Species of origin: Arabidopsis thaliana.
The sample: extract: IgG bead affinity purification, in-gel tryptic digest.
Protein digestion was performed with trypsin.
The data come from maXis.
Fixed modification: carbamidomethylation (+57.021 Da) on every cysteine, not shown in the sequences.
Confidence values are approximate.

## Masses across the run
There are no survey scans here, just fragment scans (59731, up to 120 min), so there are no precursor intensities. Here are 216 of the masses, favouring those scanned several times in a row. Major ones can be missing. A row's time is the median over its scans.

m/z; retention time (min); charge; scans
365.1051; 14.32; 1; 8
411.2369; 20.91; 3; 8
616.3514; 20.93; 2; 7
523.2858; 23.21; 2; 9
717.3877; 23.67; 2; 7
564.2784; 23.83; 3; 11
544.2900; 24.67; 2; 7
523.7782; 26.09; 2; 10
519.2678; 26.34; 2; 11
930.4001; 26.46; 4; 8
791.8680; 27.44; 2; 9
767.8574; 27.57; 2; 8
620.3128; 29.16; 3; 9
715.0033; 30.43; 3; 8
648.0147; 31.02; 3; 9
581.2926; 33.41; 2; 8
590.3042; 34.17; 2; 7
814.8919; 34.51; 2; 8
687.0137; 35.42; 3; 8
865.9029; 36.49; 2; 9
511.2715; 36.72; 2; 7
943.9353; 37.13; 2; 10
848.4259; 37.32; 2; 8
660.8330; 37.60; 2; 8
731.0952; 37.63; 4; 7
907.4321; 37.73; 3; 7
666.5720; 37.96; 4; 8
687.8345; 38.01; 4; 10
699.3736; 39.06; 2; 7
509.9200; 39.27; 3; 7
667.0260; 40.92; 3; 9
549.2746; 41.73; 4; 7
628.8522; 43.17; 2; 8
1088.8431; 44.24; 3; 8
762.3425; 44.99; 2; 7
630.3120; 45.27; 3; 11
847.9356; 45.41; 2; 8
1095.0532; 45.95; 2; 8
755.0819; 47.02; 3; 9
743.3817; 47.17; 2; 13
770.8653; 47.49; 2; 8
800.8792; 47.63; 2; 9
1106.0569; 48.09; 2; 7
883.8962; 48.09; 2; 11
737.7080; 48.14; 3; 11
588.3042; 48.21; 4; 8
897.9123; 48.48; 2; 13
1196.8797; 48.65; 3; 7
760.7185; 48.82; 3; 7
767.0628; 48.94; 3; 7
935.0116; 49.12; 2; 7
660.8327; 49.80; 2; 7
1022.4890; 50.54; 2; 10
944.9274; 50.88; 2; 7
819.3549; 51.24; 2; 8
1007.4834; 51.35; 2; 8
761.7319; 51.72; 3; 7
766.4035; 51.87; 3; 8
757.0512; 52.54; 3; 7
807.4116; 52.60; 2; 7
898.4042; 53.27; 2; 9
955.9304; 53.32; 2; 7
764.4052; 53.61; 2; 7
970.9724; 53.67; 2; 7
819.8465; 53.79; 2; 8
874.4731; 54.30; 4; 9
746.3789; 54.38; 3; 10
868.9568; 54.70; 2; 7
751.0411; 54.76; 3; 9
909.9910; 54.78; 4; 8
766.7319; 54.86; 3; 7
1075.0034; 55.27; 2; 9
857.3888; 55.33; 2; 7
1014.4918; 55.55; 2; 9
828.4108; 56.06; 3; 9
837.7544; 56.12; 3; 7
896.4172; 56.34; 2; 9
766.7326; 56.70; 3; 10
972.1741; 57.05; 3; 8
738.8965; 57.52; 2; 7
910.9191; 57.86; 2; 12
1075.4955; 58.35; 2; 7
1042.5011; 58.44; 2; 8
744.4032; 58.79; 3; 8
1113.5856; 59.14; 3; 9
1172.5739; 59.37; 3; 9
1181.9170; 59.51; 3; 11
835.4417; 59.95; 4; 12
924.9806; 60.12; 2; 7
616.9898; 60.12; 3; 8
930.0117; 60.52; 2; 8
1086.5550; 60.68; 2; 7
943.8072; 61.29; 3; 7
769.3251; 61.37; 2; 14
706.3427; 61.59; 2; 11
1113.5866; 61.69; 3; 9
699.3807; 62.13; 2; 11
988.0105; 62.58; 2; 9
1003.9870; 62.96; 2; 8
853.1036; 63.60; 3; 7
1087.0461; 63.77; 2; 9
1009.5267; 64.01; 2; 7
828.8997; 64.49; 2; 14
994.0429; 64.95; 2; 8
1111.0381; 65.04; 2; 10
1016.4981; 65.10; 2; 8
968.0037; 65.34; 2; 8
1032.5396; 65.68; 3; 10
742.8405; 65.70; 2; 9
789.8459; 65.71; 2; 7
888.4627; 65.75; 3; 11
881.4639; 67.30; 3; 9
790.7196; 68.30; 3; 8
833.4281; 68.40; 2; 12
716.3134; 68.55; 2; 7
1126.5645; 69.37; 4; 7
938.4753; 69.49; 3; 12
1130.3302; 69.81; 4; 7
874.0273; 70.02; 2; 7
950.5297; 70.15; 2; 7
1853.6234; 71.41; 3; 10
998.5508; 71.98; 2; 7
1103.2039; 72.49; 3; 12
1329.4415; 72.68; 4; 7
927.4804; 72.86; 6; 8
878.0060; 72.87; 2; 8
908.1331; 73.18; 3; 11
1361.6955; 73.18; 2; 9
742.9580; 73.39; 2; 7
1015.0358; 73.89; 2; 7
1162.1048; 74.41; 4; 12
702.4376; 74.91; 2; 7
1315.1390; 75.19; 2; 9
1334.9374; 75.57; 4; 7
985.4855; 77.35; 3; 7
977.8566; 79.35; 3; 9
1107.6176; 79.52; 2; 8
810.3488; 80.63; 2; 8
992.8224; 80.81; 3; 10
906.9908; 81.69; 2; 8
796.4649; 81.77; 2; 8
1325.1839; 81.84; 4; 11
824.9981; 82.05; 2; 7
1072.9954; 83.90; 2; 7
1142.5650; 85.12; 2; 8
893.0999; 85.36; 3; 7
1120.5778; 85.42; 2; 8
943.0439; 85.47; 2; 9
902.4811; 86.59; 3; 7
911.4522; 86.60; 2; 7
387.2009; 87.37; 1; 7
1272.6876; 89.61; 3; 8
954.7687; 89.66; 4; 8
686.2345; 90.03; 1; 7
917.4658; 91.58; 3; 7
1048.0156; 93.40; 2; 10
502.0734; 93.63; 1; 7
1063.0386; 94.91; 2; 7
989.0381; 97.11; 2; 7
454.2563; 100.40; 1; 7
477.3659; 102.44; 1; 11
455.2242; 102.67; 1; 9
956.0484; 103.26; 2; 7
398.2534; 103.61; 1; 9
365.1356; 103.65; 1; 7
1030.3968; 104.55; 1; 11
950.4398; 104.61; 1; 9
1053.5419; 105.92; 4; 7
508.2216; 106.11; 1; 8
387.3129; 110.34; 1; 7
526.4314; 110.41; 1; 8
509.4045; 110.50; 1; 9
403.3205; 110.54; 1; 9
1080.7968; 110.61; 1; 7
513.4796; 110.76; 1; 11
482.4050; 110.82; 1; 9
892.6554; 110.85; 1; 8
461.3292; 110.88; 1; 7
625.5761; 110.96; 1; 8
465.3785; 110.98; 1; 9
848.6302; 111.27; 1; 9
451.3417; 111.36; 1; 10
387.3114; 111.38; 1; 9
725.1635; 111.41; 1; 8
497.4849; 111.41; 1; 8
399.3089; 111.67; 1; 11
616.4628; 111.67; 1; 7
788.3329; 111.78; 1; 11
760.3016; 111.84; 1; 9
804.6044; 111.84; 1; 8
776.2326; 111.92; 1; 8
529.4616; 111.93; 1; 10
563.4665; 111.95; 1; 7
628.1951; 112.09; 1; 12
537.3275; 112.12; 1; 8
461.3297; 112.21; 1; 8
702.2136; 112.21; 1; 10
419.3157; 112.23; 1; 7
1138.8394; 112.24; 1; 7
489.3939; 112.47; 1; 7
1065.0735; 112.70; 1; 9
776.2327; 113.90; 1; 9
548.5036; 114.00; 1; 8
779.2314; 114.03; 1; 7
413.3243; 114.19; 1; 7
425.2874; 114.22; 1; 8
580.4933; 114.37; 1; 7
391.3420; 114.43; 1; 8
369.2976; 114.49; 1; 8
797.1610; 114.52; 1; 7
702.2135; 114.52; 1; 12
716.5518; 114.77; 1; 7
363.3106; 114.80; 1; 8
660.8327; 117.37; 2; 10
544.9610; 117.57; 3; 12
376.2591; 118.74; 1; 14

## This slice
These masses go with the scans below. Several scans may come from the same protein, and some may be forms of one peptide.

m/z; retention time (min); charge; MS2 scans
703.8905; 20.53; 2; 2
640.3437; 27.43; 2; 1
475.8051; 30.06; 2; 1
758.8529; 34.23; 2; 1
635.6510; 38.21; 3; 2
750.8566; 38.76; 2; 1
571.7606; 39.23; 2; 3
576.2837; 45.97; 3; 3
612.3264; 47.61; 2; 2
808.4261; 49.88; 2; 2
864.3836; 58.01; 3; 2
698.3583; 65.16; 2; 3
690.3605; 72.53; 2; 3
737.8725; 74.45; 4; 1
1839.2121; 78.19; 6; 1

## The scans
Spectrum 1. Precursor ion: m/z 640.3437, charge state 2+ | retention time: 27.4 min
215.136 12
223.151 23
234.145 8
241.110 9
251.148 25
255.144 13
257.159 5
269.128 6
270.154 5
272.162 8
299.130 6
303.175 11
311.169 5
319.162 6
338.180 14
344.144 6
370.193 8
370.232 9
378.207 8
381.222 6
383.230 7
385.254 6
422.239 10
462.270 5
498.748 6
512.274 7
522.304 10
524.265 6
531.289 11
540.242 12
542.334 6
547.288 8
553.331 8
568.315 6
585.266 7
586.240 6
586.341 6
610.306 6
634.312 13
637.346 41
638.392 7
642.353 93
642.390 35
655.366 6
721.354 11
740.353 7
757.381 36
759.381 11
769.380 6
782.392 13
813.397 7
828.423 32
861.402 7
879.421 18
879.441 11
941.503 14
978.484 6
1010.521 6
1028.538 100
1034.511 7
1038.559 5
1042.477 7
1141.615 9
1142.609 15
Interpreted peaks: y2 +QR (303.18) | y4 +VE (531.29) | y6 +PE (757.38) | y7 +A (828.42) | y8 +L (941.50) | y9 +S (1028.54) | y10 +L (1141.62) | b2 +HL (251.15) | b3 +S (338.18) | b5 +LA (522.30) | y6-NH3 (740.35) | y6-H2O++ (370.19) | y9-H2O (1010.52) | a2 (223.15) | internal SLA (272.16) | y10 iso1 (1142.61)
Proposed peptides:
* HLSLAPEVEQR via the M+1 peak, probability 99%
Protein: Cullin-4 (CUL4, Q8LGH4)

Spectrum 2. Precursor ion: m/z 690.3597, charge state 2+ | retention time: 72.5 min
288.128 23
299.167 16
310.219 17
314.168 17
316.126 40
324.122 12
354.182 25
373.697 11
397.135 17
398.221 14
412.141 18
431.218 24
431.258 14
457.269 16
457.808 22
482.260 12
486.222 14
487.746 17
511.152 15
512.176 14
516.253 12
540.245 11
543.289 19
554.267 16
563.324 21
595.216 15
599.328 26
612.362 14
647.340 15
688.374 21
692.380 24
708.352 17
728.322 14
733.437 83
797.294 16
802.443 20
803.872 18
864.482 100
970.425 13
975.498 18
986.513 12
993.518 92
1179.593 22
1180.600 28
Interpreted peaks: y4 (563.32) | y6 +GL (733.44) | y7 +M (864.48) | y8 +E (993.52) | y9 +W (1179.59) | b4 (516.25) | y8-H2O (975.50) | y9 iso1 (1180.60)
Proposed peptides:
* SLWEMGLQLFR, probability 99%
Protein: Cullin-4 (CUL4, Q8LGH4)

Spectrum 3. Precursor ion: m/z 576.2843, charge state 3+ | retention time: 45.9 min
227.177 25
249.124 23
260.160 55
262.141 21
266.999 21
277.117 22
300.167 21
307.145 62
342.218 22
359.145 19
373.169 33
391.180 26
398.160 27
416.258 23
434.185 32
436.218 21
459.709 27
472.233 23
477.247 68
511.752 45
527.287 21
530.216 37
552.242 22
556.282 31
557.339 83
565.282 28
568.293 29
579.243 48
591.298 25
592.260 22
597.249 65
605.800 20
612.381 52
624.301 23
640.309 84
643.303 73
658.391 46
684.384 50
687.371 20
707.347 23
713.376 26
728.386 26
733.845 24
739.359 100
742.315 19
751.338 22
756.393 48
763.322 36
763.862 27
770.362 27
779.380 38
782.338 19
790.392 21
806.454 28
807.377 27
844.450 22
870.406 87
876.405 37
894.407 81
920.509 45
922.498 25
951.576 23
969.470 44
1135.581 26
Interpreted peaks: y2 +DK (262.14) | y3 +E (391.18) | y5 +SI (591.30) | y7 +ST (779.38) | y8 +D (894.41) | y9++ +K (511.75) | y10 +I (1135.58) | y10++ (568.29) | y13++ +FED (763.86) | y14++ +S (807.38) | b5 (592.26) | y3-H2O (373.17) | y8-H2O (876.41)
Proposed peptides:
* LSFEDIKDSTSIEDK, probability 99%
Protein: Cullin-4 (CUL4, Q8LGH4)

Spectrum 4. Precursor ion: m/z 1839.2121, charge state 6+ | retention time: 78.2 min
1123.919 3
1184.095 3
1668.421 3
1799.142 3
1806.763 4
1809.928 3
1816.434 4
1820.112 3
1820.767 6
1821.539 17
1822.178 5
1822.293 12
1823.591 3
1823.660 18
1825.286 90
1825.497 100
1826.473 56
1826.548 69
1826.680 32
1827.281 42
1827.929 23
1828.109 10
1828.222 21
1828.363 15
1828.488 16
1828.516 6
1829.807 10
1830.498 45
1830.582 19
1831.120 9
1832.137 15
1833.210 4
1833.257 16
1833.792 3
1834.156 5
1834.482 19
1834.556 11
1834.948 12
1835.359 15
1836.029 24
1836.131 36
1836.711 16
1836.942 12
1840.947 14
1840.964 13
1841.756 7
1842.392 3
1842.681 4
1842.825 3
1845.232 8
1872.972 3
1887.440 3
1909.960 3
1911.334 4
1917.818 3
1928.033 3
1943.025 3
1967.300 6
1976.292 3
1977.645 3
Interpreted peaks: no assignments
Proposed peptides: no confident match

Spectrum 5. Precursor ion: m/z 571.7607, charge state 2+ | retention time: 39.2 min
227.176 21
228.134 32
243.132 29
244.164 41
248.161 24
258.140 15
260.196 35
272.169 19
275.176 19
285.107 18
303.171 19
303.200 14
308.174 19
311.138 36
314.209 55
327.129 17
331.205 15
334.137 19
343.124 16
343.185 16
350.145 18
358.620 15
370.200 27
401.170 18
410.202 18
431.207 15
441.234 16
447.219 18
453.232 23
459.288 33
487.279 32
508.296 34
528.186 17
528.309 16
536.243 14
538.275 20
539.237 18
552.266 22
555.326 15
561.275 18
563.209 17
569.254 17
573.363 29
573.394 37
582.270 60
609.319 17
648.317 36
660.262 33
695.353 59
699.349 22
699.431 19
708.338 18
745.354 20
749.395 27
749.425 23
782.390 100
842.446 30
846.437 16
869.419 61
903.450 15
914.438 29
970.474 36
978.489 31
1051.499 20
Interpreted peaks: y4 (582.27) | y5 +L (695.35) | y6 +S (782.39) | y7 +S (869.42) | b4-H2O (343.12)
Proposed peptides:
* EGSSSLQFCK, probability 90%
Protein: Uncharacterized protein T20E23_190 (T20E23_190, Q9SCR6)

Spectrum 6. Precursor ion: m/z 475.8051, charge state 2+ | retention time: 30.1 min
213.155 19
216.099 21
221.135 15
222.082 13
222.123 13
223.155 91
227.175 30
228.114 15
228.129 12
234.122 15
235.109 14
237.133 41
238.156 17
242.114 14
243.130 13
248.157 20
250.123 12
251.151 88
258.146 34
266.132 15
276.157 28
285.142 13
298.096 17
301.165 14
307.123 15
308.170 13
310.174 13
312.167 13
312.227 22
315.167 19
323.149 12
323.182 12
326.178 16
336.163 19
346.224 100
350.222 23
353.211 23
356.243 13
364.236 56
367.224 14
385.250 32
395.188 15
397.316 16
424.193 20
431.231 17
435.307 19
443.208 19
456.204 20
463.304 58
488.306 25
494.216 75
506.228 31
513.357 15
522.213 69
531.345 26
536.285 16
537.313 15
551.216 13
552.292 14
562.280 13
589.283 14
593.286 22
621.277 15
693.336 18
Interpreted peaks: y2 +EK (276.16) | y4 +VL (488.31) | b2 +HI (251.15) | b3 +L (364.24) | b4 +V (463.30) | y2-H2O (258.15) | b3-H2O (346.22) | a2 (223.16) | a4 (435.31) | internal LVV (312.23)
Proposed peptides:
* HILVVLEK, probability 90%
Protein: Cullin-4 (CUL4, Q8LGH4)

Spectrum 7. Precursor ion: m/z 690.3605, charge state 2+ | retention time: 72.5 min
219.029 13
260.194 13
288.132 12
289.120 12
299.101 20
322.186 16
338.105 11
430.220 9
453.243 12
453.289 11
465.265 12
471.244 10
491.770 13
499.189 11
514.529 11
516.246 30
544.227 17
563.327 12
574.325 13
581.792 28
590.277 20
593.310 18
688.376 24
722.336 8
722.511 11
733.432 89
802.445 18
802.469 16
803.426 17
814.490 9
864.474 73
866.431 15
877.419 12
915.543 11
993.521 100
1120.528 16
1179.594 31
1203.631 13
The same precursor as scan 2 and at about the same time. Shared peaks include that scan's b4, y4, y6, y7, y8 and y9.
Interpreted peaks: y2 +FR (322.19) | y4 +QL (563.33) | y6 +GL (733.43) | y7 +M (864.47) | y8 +E (993.52) | y9 +W (1179.59) | b4 (516.25) | y9-NH3++ (581.79)
Proposed peptides:
* SLWEMGLQLFR, probability 99%
Protein: Cullin-4 (CUL4, Q8LGH4)

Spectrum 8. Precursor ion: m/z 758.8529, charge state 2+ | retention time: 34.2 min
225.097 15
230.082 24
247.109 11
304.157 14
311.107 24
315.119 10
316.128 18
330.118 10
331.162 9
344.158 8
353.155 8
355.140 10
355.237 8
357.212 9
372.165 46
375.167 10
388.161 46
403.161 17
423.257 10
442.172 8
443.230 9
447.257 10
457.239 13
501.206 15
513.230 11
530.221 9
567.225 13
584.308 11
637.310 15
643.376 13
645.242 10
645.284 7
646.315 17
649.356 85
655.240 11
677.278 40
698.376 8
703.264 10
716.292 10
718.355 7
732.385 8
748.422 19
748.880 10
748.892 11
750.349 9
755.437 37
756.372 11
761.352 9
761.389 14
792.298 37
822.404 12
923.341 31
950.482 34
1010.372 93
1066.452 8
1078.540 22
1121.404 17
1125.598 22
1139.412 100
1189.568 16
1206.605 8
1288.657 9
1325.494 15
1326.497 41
Interpreted peaks: y3 +YLK (423.26) | y5 +PE (649.36) | y6 +V (748.42) | y8 +SD (950.48) | y9 +Q (1078.54) | y10 +Q (1206.61) | b2 +YM[+15.9949] (311.11) | b4 +QQ (567.23) | y10-NH3 (1189.57) | b2-CH4SO (247.11) | b3-CH4SO (375.17) | p-NH3++ (750.35)
Proposed peptides:
* YM[+15.9949]QQSDVPEYLK, probability 99%
Protein: Cullin-4 (CUL4, Q8LGH4)

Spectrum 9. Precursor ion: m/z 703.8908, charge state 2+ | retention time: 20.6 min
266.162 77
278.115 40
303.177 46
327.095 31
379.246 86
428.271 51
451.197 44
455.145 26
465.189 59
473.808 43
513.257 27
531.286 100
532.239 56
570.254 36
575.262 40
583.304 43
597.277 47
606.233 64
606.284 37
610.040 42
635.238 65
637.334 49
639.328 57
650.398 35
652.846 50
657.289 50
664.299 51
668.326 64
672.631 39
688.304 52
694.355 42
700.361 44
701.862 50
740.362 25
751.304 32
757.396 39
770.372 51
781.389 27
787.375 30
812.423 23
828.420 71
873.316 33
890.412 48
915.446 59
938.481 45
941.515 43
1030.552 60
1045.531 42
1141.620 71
Interpreted peaks: y2 +QR (303.18) | y4 +VE (531.29) | y6 +PE (757.40) | y7 +A (828.42) | y8 +L (941.52) | y10 +LS (1141.62) | b2 +KH (266.16) | b3 +L (379.25) | b6 +SLA (650.40) | y6-NH3 (740.36)
Proposed peptides:
* KHLSLAPEVEQR, probability 99%
Protein: Cullin-4 (CUL4, Q8LGH4)

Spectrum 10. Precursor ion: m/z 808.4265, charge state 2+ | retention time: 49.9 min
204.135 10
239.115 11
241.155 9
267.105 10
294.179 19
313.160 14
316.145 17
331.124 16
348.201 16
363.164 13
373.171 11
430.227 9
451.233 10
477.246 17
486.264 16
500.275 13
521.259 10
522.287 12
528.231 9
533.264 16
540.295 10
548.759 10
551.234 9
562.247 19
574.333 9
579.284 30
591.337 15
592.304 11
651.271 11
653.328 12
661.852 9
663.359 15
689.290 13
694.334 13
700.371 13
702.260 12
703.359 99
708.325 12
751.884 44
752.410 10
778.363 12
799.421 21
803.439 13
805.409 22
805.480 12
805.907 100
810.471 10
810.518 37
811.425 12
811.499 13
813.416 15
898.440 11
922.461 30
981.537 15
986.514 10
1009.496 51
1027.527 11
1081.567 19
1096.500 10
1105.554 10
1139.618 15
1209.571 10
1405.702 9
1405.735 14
Interpreted peaks: y2 +FK (294.18) | y4 +DI (522.29) | y6 +YQ (813.42) | y9 +LNV (1139.62) | y11 +HE (1405.70) | y11++ (703.36) | y12++ +P (751.88) | b3 +LPH (348.20) | b4 +E (477.25) | b7 +LNV (803.44) | b10 +YQD (1209.57) | b11++ +I (661.85) | y8-NH3 (1009.50) | b11-NH3++ (653.33) | p-H2O++ (799.42)
Proposed peptides:
* LPHELNVYQDIFK, probability 99%
Protein: Cullin-4 (CUL4, Q8LGH4)
Likely also present: LDSGAYSTLEQFER/2 at m/z 808.38, with b4 (373.17) | y4 (579.28) | y5 (708.33) | y7 (922.46)

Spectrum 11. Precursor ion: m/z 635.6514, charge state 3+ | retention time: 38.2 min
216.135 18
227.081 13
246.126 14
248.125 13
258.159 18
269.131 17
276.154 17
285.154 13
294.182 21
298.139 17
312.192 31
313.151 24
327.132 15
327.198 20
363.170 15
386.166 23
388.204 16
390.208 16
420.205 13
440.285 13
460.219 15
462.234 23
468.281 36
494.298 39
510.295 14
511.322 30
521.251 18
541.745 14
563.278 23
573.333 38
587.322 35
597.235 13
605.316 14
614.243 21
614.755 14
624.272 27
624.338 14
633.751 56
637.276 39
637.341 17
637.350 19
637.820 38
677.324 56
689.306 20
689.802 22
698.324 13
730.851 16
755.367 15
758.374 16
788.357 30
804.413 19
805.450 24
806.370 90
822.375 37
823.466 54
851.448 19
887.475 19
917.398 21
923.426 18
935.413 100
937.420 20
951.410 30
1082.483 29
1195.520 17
Interpreted peaks: y2 +EK (276.15) | y3 +W (462.23) | y4 +T (563.28) | y5 +N (677.32) | y6 +E (806.37) | y7 +E (935.41) | y8 +F (1082.48) | y8++ (541.75) | b5 (511.32) | b8 +PTN (823.47) | y6-H2O (788.36) | y7-H2O (917.40) | y11-NH3++ (689.31) | b5-NH3 (494.30) | b8-H2O (805.45) | internal PTL-H2O (294.18) | internal PTL (312.19) | internal PTN (313.15) | internal KPTL (440.29) | internal PTNF (460.22) | internal PTLPT (510.30) | internal PTLPTN (624.34) | y11-NH3++ iso1 (689.80)
Proposed peptides:
* AKPTLPTNFEENTWEK, probability 99%
Protein: Cullin-4 (CUL4, Q8LGH4)

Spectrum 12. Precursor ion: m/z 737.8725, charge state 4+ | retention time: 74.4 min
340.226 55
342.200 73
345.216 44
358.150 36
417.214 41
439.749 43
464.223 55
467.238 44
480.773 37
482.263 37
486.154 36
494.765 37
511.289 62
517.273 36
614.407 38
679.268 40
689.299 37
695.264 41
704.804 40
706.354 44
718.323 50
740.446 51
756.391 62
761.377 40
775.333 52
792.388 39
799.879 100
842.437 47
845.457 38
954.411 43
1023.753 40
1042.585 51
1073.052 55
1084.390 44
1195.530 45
Interpreted peaks: no assignments
Proposed peptides: none found

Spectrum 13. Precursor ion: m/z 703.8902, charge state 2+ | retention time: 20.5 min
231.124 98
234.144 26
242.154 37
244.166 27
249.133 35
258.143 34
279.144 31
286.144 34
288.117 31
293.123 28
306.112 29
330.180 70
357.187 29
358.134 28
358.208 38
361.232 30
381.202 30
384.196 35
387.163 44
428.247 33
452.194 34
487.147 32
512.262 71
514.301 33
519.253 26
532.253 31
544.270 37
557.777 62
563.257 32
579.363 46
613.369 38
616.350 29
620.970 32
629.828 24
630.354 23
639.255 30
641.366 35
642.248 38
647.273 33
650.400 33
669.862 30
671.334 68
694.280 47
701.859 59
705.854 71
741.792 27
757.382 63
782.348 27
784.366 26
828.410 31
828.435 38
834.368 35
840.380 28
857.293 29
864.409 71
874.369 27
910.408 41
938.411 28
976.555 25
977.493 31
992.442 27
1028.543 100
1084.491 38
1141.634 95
Same precursor as scan 9 and at about the same time. Shared peaks include that scan's b6, y6, y7 and y10.
Interpreted peaks: y6 (757.38) | y7 +A (828.41) | y9 +SL (1028.54) | y10 +L (1141.63) | b5 (579.36) | b6 +A (650.40) | b2-NH3 (249.13) | b3-H2O (361.23)
Proposed peptides:
* KHLSLAPEVEQR, probability 90%
Protein: Cullin-4 (CUL4, Q8LGH4)

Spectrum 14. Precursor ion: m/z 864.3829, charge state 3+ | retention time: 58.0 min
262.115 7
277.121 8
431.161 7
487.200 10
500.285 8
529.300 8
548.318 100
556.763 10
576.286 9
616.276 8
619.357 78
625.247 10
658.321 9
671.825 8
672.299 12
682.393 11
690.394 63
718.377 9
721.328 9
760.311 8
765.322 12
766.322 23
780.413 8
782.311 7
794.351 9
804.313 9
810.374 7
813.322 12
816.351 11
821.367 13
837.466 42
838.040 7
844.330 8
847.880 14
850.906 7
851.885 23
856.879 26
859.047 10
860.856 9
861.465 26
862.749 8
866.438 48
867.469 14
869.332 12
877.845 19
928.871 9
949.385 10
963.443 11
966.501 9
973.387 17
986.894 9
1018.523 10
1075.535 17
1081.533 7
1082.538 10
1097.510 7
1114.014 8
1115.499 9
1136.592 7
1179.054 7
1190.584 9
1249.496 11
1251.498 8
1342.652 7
Interpreted peaks: y4 (548.32) | y5 +A (619.36) | y6 +A (690.39) | y7 +F (837.47) | y8 +E (966.50) | y9 +D (1081.53) | y11 +FN (1342.65) | y11++ (671.83) | b6 (672.30) | b8 +GD (844.33) | b9 +E (973.39) | b9++ (487.20) | b11 +FE (1249.50) | b11++ (625.25) | b14++ +FND (813.32) | b15++ +E (877.85) | b17++ +FA (986.89) | b14-H2O++ (804.31) | b15-NH3++ (869.33) | a8 (816.35) | internal EF (277.12) | y9 iso1 (1082.54)
Proposed peptides:
* GRDVEDGDEFEFNDEFAAPLYR, probability 90%
Protein: Cullin-4 (CUL4, Q8LGH4)

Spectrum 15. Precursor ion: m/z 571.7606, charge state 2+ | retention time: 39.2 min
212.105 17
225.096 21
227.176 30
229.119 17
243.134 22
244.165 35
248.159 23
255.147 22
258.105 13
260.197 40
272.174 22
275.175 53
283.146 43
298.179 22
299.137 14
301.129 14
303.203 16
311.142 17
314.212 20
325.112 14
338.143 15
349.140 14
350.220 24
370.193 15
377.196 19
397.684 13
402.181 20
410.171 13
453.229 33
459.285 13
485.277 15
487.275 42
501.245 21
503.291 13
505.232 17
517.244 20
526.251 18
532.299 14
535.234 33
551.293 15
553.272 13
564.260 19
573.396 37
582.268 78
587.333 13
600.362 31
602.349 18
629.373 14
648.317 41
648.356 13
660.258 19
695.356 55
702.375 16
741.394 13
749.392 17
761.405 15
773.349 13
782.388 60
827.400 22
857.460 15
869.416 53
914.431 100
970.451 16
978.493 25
The same precursor as scan 5 and at about the same time. Recurring here: scan 5's y4, y5, y6 and y7.
Interpreted peaks: y4 (582.27) | y5 +L (695.36) | y6 +S (782.39) | y7 +S (869.42) | y4-H2O (564.26)
Proposed peptides:
* EGSSSLQFCK, probability 90%
Protein: Uncharacterized protein T20E23_190 (T20E23_190, Q9SCR6)

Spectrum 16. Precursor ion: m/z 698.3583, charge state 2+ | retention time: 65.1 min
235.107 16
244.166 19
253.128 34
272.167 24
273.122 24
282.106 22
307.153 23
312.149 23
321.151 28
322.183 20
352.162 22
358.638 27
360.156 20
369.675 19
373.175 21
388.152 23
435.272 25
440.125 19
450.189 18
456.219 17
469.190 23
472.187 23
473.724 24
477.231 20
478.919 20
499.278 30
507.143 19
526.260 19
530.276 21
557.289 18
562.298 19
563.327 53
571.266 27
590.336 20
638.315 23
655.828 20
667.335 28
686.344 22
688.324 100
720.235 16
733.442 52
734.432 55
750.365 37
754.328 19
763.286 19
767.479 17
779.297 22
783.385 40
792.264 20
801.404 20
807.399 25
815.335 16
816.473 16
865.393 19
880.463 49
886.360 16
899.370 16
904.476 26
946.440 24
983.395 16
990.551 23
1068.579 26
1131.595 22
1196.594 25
Against scan 7, this peptide measures about 16.00 Da heavier. The peaks in common include scan 7's y2, y4 and y6. Shifted by that mass: scan 7's y7 to 880.46.
Interpreted peaks: y2 +FR (322.18) | y3 +L (435.27) | y4 +Q (563.33) | y6 +GL (733.44) | y7 +M[+15.9949] (880.46) | y7-CH4SO (816.47) | y9-CH4SO (1131.60)
Proposed peptides:
* SLWEM[+15.9949]GLQLFR, probability 90%
Protein: Cullin-4 (CUL4, Q8LGH4)

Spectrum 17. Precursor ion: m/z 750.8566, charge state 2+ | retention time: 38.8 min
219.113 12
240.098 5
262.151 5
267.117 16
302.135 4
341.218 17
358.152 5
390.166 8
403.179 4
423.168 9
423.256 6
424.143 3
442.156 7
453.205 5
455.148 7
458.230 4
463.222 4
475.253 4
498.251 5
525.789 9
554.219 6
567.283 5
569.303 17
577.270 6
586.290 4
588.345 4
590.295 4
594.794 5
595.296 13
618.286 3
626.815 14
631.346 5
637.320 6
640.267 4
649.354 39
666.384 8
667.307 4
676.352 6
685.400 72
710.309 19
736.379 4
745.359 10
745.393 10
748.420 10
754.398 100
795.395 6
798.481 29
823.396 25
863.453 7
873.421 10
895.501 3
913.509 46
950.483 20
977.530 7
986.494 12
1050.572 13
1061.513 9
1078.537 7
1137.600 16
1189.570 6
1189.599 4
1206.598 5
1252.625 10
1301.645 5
Compared with scan 8, this peptide measures about 15.99 Da lighter. The peaks in common include that scan's y3, y5, y6, y8, y9 and y10.
Interpreted peaks: y3 +YLK (423.26) | y5 +PE (649.35) | y6 +V (748.42) | y7 +D (863.45) | y8 +S (950.48) | y9 +Q (1078.54) | y10 +Q (1206.60) | b3 +YMQ (423.17) | y5-H2O (631.35) | y9-NH3 (1061.51) | y10-NH3 (1189.57) | y10-H2O++ (594.79) | y10-NH3++ (595.30) | a2 (267.12) | internal SDV (302.14) | internal PEY (390.17)
Proposed peptides:
* YMQQSDVPEYLK, probability 99%
Protein: Cullin-4 (CUL4, Q8LGH4)

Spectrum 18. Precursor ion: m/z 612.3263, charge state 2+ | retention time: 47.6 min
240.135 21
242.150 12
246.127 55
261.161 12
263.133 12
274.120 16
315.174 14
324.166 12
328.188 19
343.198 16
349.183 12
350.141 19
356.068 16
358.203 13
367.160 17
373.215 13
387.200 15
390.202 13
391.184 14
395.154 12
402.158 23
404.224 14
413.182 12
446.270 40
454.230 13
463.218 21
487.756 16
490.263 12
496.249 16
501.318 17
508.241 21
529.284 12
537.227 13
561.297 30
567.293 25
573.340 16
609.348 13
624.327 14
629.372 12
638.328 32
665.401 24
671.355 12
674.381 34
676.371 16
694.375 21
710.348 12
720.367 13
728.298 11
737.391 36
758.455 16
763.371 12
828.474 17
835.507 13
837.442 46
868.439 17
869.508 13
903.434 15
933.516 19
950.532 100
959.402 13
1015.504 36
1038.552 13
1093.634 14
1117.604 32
Interpreted peaks: y4 (446.27) | y5 +D (561.30) | y6 +I (674.38) | y7 +Y (837.44) | y8 +L (950.53) | b2 +CI (274.12) | b3 +L (387.20) | y3-NH3 (358.20) | a2 (246.13) | internal YIDA (463.22)
Proposed peptides:
* CILYIDAVTR, probability 99%
Protein: Cullin-4 (CUL4, Q8LGH4)

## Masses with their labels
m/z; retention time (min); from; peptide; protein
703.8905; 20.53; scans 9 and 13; KHLSLAPEVEQR; CUL4
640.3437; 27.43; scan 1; HLSLAPEVEQR via the M+1 peak; CUL4
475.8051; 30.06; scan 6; HILVVLEK; CUL4
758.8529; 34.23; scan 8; YM[+15.9949]QQSDVPEYLK; CUL4
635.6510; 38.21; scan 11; AKPTLPTNFEENTWEK; CUL4
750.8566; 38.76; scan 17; YMQQSDVPEYLK; CUL4
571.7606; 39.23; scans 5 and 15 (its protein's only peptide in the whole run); EGSSSLQFCK; Uncharacterized protein T20E23_190 (Q9SCR6) (rests on one peptide)
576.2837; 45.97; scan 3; LSFEDIKDSTSIEDK; CUL4
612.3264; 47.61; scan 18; CILYIDAVTR; CUL4
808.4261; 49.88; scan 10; LPHELNVYQDIFK; CUL4
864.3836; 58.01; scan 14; GRDVEDGDEFEFNDEFAAPLYR; CUL4
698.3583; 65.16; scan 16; SLWEM[+15.9949]GLQLFR; CUL4
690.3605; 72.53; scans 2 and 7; SLWEMGLQLFR; CUL4
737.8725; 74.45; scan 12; unknown; -
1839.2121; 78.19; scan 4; unknown; -

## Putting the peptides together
- Scans 1, 2, 3, 6, 7, 8, 9, 10, 11, 13, 14, 16, 17 and 18: 10 peptides of Cullin-4 (CUL4, Q8LGH4). These scans cover residues 83-98, 202-224, 283-294, 307-316, 331-338, 576-588, 641-655 and 678-699 of its 792 residues.